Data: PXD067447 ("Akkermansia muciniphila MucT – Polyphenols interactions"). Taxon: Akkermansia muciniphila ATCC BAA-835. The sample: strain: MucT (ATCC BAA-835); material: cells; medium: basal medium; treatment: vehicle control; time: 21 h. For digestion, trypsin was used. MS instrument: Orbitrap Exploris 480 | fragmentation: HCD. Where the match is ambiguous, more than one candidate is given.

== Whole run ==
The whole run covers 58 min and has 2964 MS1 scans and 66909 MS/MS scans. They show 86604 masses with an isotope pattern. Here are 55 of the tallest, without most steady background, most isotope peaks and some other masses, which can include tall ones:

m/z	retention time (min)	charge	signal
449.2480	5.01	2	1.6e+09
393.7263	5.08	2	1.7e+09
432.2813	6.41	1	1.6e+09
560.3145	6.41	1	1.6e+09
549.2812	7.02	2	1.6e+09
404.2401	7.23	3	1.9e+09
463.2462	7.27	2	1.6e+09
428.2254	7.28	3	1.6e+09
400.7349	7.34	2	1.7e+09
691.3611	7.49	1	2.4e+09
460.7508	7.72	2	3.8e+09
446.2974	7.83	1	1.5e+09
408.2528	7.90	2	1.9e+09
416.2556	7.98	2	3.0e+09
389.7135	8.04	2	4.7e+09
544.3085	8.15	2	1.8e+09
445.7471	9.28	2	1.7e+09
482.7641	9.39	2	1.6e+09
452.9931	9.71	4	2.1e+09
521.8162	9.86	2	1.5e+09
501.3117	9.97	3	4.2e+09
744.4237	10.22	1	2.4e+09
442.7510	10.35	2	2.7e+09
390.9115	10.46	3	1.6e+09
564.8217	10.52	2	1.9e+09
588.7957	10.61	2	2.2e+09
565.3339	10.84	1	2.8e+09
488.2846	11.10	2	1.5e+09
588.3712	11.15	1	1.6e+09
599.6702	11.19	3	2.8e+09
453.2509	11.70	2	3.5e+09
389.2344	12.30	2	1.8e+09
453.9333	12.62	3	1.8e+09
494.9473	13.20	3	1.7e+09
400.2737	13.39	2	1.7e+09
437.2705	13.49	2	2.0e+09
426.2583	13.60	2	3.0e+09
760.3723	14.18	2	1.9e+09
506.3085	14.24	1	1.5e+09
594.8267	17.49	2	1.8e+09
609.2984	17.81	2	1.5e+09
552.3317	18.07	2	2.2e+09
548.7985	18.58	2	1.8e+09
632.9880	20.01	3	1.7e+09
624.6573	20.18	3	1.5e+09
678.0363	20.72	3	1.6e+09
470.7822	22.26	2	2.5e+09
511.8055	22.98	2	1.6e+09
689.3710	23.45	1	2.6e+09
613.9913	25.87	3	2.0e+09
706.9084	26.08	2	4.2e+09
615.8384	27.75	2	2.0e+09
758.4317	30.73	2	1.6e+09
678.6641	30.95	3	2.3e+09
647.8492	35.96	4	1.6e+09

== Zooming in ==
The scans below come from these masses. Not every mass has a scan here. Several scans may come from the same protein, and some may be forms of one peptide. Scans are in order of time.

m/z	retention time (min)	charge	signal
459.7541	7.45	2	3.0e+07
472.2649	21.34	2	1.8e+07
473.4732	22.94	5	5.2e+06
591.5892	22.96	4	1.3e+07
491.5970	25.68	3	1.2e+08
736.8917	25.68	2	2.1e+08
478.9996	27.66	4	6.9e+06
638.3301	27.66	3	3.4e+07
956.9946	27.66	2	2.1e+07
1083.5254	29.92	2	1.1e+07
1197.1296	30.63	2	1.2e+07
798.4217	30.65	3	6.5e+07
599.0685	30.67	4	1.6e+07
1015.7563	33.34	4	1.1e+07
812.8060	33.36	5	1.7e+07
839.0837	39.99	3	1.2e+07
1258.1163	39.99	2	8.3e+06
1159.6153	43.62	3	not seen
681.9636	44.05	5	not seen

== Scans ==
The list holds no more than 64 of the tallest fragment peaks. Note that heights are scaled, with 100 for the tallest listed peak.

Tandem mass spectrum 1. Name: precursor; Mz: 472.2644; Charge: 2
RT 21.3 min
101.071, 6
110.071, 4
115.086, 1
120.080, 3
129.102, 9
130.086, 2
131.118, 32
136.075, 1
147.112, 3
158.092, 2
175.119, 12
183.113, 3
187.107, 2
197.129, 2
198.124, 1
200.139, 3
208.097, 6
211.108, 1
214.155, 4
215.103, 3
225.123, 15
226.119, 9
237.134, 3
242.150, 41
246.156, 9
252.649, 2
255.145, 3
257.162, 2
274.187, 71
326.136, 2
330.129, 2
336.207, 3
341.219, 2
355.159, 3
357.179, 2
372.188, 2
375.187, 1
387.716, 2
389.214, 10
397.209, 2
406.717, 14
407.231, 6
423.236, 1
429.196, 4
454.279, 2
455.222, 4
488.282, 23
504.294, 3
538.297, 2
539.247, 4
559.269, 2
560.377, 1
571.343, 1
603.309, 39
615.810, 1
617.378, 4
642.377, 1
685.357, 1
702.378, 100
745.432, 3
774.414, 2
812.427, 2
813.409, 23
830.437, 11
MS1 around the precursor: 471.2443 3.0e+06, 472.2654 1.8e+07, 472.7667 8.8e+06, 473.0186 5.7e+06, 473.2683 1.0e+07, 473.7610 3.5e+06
Identified fragments:
y1	175.119
y2	274.187
y3	389.214
y4	488.282
y5	603.309
y6	702.378
y7	830.437
b2	242.150
b3	341.219
y1-17	158.092
y2-17	257.162
y3-17	372.188
y6-17	685.357
y7-18	812.427
y7-17	813.409
y7-18^2	406.717
b2-17	225.123
a2	214.155
int(VD-28)	187.107
int(VD)	215.103
int(DVD)	330.129
int(VDVD)	429.196
immonium Q	101.071
Plausible peptides:
1. LQVDVDVR [99%]
Source protein: beta-galactosidase (Amuc_0824, B2UQC2)

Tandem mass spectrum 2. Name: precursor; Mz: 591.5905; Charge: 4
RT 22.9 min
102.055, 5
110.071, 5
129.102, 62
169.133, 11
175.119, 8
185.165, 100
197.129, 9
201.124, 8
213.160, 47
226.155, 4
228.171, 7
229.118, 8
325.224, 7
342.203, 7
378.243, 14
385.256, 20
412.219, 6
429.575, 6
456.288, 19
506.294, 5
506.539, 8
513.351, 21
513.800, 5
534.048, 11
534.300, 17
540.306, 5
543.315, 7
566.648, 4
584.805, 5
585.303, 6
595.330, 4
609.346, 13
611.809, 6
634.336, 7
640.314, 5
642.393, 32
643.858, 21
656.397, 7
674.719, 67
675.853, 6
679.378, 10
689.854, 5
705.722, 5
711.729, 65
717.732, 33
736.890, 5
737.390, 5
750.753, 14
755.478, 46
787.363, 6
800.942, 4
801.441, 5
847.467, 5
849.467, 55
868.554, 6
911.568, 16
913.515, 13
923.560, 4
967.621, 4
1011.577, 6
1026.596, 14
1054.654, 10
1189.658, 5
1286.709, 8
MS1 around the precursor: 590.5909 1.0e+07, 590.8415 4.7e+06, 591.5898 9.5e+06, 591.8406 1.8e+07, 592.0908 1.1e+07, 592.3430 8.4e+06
Identified fragments:
y1	175.119
y3	385.256
y4	513.351
y5	642.393
y6	755.478
y6^2	378.243
y8	911.568
y8^2	456.288
y9	1026.596
y9^2	513.800
y10	1189.658
y10^2	595.330
y11	1286.709
y11^2	643.858
y11^3	429.575
y12^2	679.378
y13^2	736.890
y14^2	800.942
y14^3	534.300
y15^2	849.467
y15^3	566.648
y16^2	913.515
y16^3	609.346
y18^2	1011.577
y18^3	674.719
y18^4	506.294
y19^3	717.732
y20^3	750.753
b2	213.160
b3	342.203
a2	185.165
int(PV-28)	169.133
int(PV)	197.129
int(VE-28)	201.124
int(KP)	226.155
int(VK)	228.171
int(VE)	229.118
int(PVK)	325.224
int(PKDA)	412.219
immonium E	102.055
y13^2 13C	737.390
y14^2 13C	801.441
Plausible peptides:
1. LVEPVKPKDAPYDGVLEKPLR [99%]
Source protein: beta-galactosidase (Amuc_0824, B2UQC2)

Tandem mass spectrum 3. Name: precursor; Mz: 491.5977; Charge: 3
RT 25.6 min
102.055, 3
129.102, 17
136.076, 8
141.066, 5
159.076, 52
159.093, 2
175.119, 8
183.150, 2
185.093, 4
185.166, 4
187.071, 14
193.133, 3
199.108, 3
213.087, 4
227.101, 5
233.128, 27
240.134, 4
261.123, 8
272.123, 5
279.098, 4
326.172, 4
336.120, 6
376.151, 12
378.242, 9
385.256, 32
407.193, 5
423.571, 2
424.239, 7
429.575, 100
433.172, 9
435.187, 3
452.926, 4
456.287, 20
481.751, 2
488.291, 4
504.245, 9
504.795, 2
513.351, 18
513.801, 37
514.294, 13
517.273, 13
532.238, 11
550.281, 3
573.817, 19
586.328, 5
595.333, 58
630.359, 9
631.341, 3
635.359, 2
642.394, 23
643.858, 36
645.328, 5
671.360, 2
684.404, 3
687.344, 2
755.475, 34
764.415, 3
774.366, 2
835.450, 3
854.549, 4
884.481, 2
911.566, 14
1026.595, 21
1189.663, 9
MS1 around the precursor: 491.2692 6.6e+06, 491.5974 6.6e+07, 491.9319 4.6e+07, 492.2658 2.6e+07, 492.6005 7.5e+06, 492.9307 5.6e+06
Relative to scan 2, this peptide measures about 890.56 Da lighter. Recurring here: that scan's y8, y8^2, y9, y9^2, y10, y10^2, y11^2 and y11^3.
Identified fragments:
y1	175.119
y3	385.256
y3^2	193.133
y4	513.351
y5	642.394
y6	755.475
y6^2	378.242
y7	854.549
y8	911.566
y8^2	456.287
y9	1026.595
y9^2	513.801
y10	1189.663
y10^2	595.333
y11^2	643.858
y11^3	429.575
b2	187.071
y9-18^2	504.795
y10-18^2	586.328
a2	159.076
int(PY-28)	233.128
int(PY)	261.123
int(DGV)	272.123
int(YD)	279.098
int(YDG)	336.120
int(PYD)	376.151
int(PYDG)	433.172
int(YDGV)	435.187
int(PYDGV)	532.238
int(PYDGVL)	645.328
immonium E	102.055
immonium Y	136.076
Plausible peptides:
1. DAPYDGVLEKPLR [99%]
Source protein: beta-galactosidase (Amuc_0824, B2UQC2)

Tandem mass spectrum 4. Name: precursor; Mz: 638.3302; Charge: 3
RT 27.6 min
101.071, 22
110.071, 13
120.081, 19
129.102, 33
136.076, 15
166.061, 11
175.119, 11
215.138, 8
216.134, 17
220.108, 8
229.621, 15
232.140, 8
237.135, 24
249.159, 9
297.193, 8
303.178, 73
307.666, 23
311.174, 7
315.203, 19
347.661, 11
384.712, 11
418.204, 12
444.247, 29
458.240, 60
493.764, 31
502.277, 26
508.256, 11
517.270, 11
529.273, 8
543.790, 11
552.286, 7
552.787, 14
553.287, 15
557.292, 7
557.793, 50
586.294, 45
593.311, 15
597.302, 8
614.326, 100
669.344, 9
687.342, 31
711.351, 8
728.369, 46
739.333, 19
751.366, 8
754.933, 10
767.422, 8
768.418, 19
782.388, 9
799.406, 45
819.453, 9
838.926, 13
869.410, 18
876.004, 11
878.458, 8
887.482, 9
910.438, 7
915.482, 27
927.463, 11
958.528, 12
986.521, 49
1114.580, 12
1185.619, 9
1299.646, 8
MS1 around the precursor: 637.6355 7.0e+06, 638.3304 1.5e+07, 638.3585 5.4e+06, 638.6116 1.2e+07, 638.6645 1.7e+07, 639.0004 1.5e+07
Identified fragments:
y1	175.119
y2	303.178
y3	418.204
y4	517.270
y5	614.326
y5^2	307.666
y6	728.369
y7	799.406
y8	927.463
y13^2	782.388
y14^2	838.926
b2	237.135
b5^2	311.174
b6	768.418
b6^2	384.712
b7	915.482
b8	986.521
b8^2	493.764
b9	1114.580
b9^2	557.793
b10	1185.619
b10^2	593.311
y5-17	597.302
y8-17	910.438
a8	958.528
immonium Q	101.071
immonium H	110.071
immonium F	120.081
Plausible peptides:
1. VHIRDFFAQANPVDQR [99%]
Source protein: beta-galactosidase (Amuc_0824, B2UQC2)
Probably co-isolated: SKVPLKDELAKGEIIELTGAPEGR, 4+, precursor 638.36. Ions: b2 216.134, y2 232.140, b3 315.203, y5 529.273, y6 586.294, y7 687.342

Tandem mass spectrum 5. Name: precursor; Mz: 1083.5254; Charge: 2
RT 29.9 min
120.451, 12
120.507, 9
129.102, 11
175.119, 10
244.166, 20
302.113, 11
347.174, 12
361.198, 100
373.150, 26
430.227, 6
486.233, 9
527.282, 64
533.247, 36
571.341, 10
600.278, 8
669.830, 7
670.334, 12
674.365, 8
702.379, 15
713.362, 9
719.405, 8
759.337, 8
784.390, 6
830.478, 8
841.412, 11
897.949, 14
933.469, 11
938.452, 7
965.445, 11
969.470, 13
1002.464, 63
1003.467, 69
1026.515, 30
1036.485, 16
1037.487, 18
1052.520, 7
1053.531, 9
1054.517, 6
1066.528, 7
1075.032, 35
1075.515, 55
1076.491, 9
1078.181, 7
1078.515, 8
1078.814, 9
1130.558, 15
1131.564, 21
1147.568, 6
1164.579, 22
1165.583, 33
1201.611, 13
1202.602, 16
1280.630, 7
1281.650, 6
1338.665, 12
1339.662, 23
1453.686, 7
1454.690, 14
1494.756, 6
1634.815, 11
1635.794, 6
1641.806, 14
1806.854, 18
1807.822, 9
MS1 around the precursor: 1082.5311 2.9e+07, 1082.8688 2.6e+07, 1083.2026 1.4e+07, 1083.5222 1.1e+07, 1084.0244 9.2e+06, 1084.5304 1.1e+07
Identified fragments:
y1	175.119
y2	361.198
y4	533.247
y9	1002.464
y10	1130.558
y12	1338.665
y12^2	669.830
y13	1453.686
b2	302.113
b3	373.150
b4	486.233
b5	600.278
b6	713.362
b8	965.445
b9	1036.485
b10	1164.579
y9 13C	1003.467
b9 13C	1037.487
y10 13C	1131.564
Plausible peptides:
1. DWALNIDHAKPGTVDGDWR [99%]
Source protein: beta-galactosidase (Amuc_0824, B2UQC2)

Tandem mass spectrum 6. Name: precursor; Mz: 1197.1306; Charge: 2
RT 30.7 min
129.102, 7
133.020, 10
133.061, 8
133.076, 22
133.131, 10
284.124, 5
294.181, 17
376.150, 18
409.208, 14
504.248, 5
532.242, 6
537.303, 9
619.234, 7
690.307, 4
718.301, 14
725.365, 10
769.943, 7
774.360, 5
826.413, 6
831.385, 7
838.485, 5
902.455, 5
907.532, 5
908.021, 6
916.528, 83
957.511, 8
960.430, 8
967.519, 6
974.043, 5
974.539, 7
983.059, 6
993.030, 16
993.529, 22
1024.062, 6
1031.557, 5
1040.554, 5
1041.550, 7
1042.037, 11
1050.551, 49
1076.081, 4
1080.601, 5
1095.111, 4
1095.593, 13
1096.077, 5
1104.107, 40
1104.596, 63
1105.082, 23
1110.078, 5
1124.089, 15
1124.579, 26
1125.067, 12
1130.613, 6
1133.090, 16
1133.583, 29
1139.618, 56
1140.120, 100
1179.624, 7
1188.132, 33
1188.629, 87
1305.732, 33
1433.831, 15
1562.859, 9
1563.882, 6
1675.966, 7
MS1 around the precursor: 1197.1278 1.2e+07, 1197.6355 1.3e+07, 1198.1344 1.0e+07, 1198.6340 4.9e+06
Compared with scan 3, this peptide measures about 920.48 Da heavier. Moved by the same mass: that scan's y1 to 1095.593 (y9 here), y3 to 1305.732 (y11 here), y4 to 1433.831 (y12 here), y5 to 1562.859 (y13 here), y6 to 1675.966 (y14 here).
Identified fragments:
y2	294.181
y3	409.208
y4	537.303
y6	725.365
y7	826.413
y9	1095.593
y11	1305.732
y12	1433.831
y13	1562.859
y14	1675.966
y14^2	838.485
y16^2	916.528
y17^2	974.043
y19^2	1104.107
y20^2	1139.618
b3	284.124
b6	619.234
b7	718.301
b8	831.385
b9	960.430
b18^2	993.030
b19^2	1050.551
b20^2	1124.089
y1-18	129.102
y16-18^2	907.532
y16-17^2	908.021
y20-18^2	1130.613
b19-18^2	1041.550
b19-17^2	1042.037
a7	690.307
precursor-18^2	1188.132
precursor-17^2	1188.629
int(PYD)	376.150
int(PYDGV)	532.242
y17^2 13C	974.539
b18^2 13C	993.529
y20^2 13C	1140.120
Plausible peptides:
1. DAPYDGVLEKPLRITGMKDFK [99%]
Source protein: beta-galactosidase (Amuc_0824, B2UQC2)

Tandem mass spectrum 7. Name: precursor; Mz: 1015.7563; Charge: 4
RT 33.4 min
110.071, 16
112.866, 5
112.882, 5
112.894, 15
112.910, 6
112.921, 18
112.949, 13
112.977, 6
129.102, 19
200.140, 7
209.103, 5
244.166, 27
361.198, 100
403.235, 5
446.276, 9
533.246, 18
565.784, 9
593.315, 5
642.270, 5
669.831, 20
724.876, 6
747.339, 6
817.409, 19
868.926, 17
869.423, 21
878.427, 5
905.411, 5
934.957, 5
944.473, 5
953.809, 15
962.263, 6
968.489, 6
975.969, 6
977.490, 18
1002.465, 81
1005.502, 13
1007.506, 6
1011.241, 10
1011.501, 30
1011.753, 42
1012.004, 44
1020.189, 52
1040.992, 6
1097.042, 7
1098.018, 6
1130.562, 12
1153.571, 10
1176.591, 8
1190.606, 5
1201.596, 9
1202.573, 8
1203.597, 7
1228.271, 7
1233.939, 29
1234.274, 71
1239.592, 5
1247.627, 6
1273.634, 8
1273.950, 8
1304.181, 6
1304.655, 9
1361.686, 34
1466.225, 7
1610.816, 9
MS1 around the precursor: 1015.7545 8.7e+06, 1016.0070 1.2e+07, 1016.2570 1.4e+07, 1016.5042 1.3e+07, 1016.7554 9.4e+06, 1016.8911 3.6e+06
Against scan 5, this peptide measures about 1893.96 Da heavier. Shared peaks include scan 5's y2, y4, y9, y10 and y12^2.
Identified fragments:
y2	361.198
y4	533.246
y6	747.339
y8	905.411
y9	1002.465
y10	1130.562
y10^2	565.784
y11	1201.596
y12^2	669.831
y21^3	817.409
b10^2	593.315
b14	1610.816
b17^2	1005.502
b20^2	1190.606
b21^2	1247.627
b22^2	1304.181
b23^2	1361.686
b24^3	953.809
b25^3	977.490
b26^3	1020.189
b31^3	1176.591
b33^3	1233.939
precursor-18^4	1011.241
precursor-17^4	1011.501
int(AK)	200.140
int(HA)	209.103
immonium H	110.071
precursor-17^4 13C	1011.753
precursor-17^4 13C2	1012.004
b33^3 13C	1234.274
Plausible peptides:
1. VHIRDFFAQANPVDQRDWALNIDHAKPGTVDGDWR [90%]
Source protein: beta-galactosidase (Amuc_0824, B2UQC2)

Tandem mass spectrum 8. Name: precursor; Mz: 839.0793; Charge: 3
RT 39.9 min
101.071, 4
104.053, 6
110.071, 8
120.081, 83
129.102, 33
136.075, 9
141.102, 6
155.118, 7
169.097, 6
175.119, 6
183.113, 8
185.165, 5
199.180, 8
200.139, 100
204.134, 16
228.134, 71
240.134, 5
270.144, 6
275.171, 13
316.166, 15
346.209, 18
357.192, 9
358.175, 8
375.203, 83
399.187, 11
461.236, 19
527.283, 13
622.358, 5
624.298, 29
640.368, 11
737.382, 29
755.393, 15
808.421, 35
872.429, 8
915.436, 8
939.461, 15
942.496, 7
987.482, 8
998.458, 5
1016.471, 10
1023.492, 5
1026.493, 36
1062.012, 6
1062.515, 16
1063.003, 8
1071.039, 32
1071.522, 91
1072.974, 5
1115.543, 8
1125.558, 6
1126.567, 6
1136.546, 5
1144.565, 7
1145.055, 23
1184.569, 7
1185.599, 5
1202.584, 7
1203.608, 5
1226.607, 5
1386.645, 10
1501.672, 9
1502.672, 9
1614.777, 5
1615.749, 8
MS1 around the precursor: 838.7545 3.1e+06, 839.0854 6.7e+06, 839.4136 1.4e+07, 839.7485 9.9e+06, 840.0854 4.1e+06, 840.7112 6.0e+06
Identified fragments:
y2	204.134
y3	275.171
y4	346.209
y5	461.236
y6	624.298
y7	737.382
y8	808.421
y9	939.461
y10	1026.493
y11	1125.558
y12	1226.607
y14	1386.645
y15	1501.672
b2	228.134
b3	375.203
y1-18	129.102
y21-18^2	1062.012
b3-18	357.192
b3-17	358.175
a2	200.139
int(PA-28)	141.102
int(PA)	169.097
int(PAT)	270.144
int(FPA)	316.166
int(PATE)	399.187
int(PATEK)	527.283
int(PATEKL)	640.368
immonium M	104.053
immonium F	120.081
immonium Y	136.075
y11 13C	1126.567
y15 13C	1502.672
Plausible peptides:
1. NLFPATEKLDGCTVSMALYDAAGK [99%]
Source protein: beta-galactosidase (Amuc_0824, B2UQC2)

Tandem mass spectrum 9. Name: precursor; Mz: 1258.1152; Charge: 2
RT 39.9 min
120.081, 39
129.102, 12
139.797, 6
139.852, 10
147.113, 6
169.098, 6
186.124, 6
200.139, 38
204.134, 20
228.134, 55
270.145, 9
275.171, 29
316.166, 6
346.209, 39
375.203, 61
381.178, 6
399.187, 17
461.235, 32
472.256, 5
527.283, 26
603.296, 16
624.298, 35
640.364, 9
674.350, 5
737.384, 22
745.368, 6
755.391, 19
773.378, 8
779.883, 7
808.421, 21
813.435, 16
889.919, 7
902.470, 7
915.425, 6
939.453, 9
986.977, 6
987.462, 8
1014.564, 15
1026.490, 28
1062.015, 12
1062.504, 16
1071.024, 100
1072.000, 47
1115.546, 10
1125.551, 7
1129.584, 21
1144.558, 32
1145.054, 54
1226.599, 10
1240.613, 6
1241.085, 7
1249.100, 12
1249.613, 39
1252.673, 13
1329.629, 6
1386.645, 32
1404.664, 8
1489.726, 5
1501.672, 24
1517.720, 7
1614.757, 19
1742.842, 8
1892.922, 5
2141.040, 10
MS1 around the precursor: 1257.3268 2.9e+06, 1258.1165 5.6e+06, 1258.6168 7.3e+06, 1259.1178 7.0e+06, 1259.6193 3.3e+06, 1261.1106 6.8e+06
The same neutral mass as scan 8, at another charge and at about the same time. The peaks in common include that scan's y7, y8, y9, y10, y11, y12, y14 and y15.
Identified fragments:
y1	147.113
y2	204.134
y3	275.171
y4	346.209
y5	461.235
y6	624.298
y7	737.384
y8	808.421
y9	939.453
y10	1026.490
y11	1125.551
y12	1226.599
y13	1329.629
y14	1386.645
y15	1501.672
y16	1614.757
y17	1742.842
y19^2	986.977
y21	2141.040
y21^2	1071.024
y22^2	1144.558
b2	228.134
b3	375.203
b4	472.256
b7	773.378
b9	1014.564
b10	1129.584
b14	1489.726
b14^2	745.368
b17^2	889.919
y1-18	129.102
y2-18	186.124
y21-18^2	1062.015
y21-17^2	1062.504
b15-18^2	779.883
a2	200.139
precursor-18^2	1249.100
precursor-17^2	1249.613
int(PA)	169.098
int(PAT)	270.145
int(FPA)	316.166
int(PATE)	399.187
int(PATEK)	527.283
int(PATEKL)	640.364
immonium F	120.081
y22^2 13C	1145.054
Plausible peptides:
1. NLFPATEKLDGCTVSMALYDAAGK [99%]
Source protein: beta-galactosidase (Amuc_0824, B2UQC2)

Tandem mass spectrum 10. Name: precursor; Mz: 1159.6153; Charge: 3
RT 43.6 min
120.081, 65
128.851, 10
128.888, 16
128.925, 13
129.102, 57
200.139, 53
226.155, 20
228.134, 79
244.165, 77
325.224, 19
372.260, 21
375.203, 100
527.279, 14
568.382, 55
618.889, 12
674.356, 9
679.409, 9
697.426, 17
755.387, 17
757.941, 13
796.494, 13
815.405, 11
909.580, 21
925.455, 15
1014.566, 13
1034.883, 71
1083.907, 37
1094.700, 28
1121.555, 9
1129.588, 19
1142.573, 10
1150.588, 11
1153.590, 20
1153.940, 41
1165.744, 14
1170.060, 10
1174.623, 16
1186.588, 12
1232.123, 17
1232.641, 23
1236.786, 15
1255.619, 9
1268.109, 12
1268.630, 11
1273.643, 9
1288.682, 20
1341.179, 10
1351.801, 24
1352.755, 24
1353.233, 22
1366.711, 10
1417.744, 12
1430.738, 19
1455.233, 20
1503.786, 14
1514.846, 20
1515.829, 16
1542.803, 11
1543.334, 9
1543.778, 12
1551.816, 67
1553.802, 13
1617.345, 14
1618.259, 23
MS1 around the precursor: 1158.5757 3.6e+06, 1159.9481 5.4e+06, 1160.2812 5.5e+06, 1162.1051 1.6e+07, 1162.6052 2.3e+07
Relative to scan 8, this peptide measures about 961.61 Da heavier. The peaks in common include scan 8's b2 and b3. Shifted by that mass: scan 8's y2 to 1165.744 (y11 here), y3 to 1236.786 (y12 here).
Identified fragments:
y2	244.165
y3	372.260
y5	568.382
y6	697.426
y7	796.494
y8	909.580
y10	1094.700
y11	1165.744
y12	1236.786
y12^2	618.889
y13	1351.801
y14	1514.846
y14^2	757.941
y22^2	1174.623
y23^2	1232.123
y24^2	1288.682
y29^2	1551.816
y29^3	1034.883
y30^3	1083.907
b2	228.134
b3	375.203
b9	1014.566
b10	1129.588
b11	1186.588
b17^2	925.455
b25^2	1341.179
b27^2	1455.233
b30^2	1617.345
y1-18	129.102
y2-18	226.155
y6-18	679.409
y29-18^2	1542.803
b7-18	755.387
b15-18^2	815.405
a2	200.139
precursor-18^3	1153.590
precursor-17^3	1153.940
int(PVK)	325.224
immonium F	120.081
Plausible peptides:
1. NLFPATEKLDGC[Propionamide]TVSMALYDAAGKLVEPVKPK [65%]
Source protein: beta-galactosidase (Amuc_0824, B2UQC2), if the peptide is right

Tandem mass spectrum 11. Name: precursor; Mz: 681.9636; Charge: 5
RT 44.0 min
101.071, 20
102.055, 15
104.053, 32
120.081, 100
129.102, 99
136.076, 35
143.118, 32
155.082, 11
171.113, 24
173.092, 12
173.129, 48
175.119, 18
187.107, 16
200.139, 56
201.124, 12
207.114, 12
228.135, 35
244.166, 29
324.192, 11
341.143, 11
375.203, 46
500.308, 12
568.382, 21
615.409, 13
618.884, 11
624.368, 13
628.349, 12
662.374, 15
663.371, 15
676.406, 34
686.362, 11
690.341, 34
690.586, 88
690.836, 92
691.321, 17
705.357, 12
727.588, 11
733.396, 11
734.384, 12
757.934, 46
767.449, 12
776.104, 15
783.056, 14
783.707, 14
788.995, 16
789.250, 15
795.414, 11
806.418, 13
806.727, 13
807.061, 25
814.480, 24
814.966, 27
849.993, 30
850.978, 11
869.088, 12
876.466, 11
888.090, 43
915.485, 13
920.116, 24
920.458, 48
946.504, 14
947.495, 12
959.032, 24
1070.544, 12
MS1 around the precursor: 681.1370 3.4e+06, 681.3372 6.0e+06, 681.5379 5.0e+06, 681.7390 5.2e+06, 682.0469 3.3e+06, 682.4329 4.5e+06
Identified fragments:
y2	244.166
y5	568.382
y12^2	618.884
y13^2	676.406
y14^2	757.934
y15^2	814.480
y16^2	849.993
y18^2	959.032
b2	228.135
b3	375.203
y1-18	129.102
a2	200.139
immonium E	102.055
immonium M	104.053
immonium F	120.081
immonium Y	136.076
Plausible peptides:
1. NLFPATEKLDGCTVSMALYDAAGKLVEPVKPK [90%]
Source protein: beta-galactosidase (Amuc_0824, B2UQC2)

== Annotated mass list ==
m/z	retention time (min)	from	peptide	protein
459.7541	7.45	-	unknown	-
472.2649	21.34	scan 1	LQVDVDVR	beta-galactosidase (B2UQC2)
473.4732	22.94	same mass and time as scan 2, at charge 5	LVEPVKPKDAPYDGVLEKPLR	beta-galactosidase (B2UQC2)
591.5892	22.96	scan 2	LVEPVKPKDAPYDGVLEKPLR	beta-galactosidase (B2UQC2)
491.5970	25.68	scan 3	DAPYDGVLEKPLR	beta-galactosidase (B2UQC2)
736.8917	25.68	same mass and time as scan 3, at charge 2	DAPYDGVLEKPLR	beta-galactosidase (B2UQC2)
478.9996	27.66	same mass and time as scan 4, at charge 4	VHIRDFFAQANPVDQR	beta-galactosidase (B2UQC2)
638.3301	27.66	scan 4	VHIRDFFAQANPVDQR	beta-galactosidase (B2UQC2)
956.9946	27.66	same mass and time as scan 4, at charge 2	VHIRDFFAQANPVDQR	beta-galactosidase (B2UQC2)
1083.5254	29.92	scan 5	DWALNIDHAKPGTVDGDWR	beta-galactosidase (B2UQC2)
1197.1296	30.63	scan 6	DAPYDGVLEKPLRITGMKDFK	beta-galactosidase (B2UQC2)
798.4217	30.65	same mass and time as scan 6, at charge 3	DAPYDGVLEKPLRITGMKDFK	beta-galactosidase (B2UQC2)
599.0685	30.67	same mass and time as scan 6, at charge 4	DAPYDGVLEKPLRITGMKDFK	beta-galactosidase (B2UQC2)
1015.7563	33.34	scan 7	VHIRDFFAQANPVDQRDWALNIDHAKPGTVDGDWR	beta-galactosidase (B2UQC2)
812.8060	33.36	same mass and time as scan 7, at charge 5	VHIRDFFAQANPVDQRDWALNIDHAKPGTVDGDWR	beta-galactosidase (B2UQC2)
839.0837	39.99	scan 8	NLFPATEKLDGCTVSMALYDAAGK	beta-galactosidase (B2UQC2)
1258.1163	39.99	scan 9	NLFPATEKLDGCTVSMALYDAAGK	beta-galactosidase (B2UQC2)
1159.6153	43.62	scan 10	NLFPATEKLDGC[Propionamide]TVSMALYDAAGKLVEPVKPK (uncertain)	beta-galactosidase (B2UQC2), if the peptide is right
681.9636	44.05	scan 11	NLFPATEKLDGCTVSMALYDAAGKLVEPVKPK	beta-galactosidase (B2UQC2)

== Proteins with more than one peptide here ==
- Scans 1, 2, 3, 4, 5, 6, 7, 8, 9 and 11: 9 peptides of beta-galactosidase (Amuc_0824, B2UQC2). These scans cover residues 259-354 of its 1264 residues. Scan 10 may belong here too.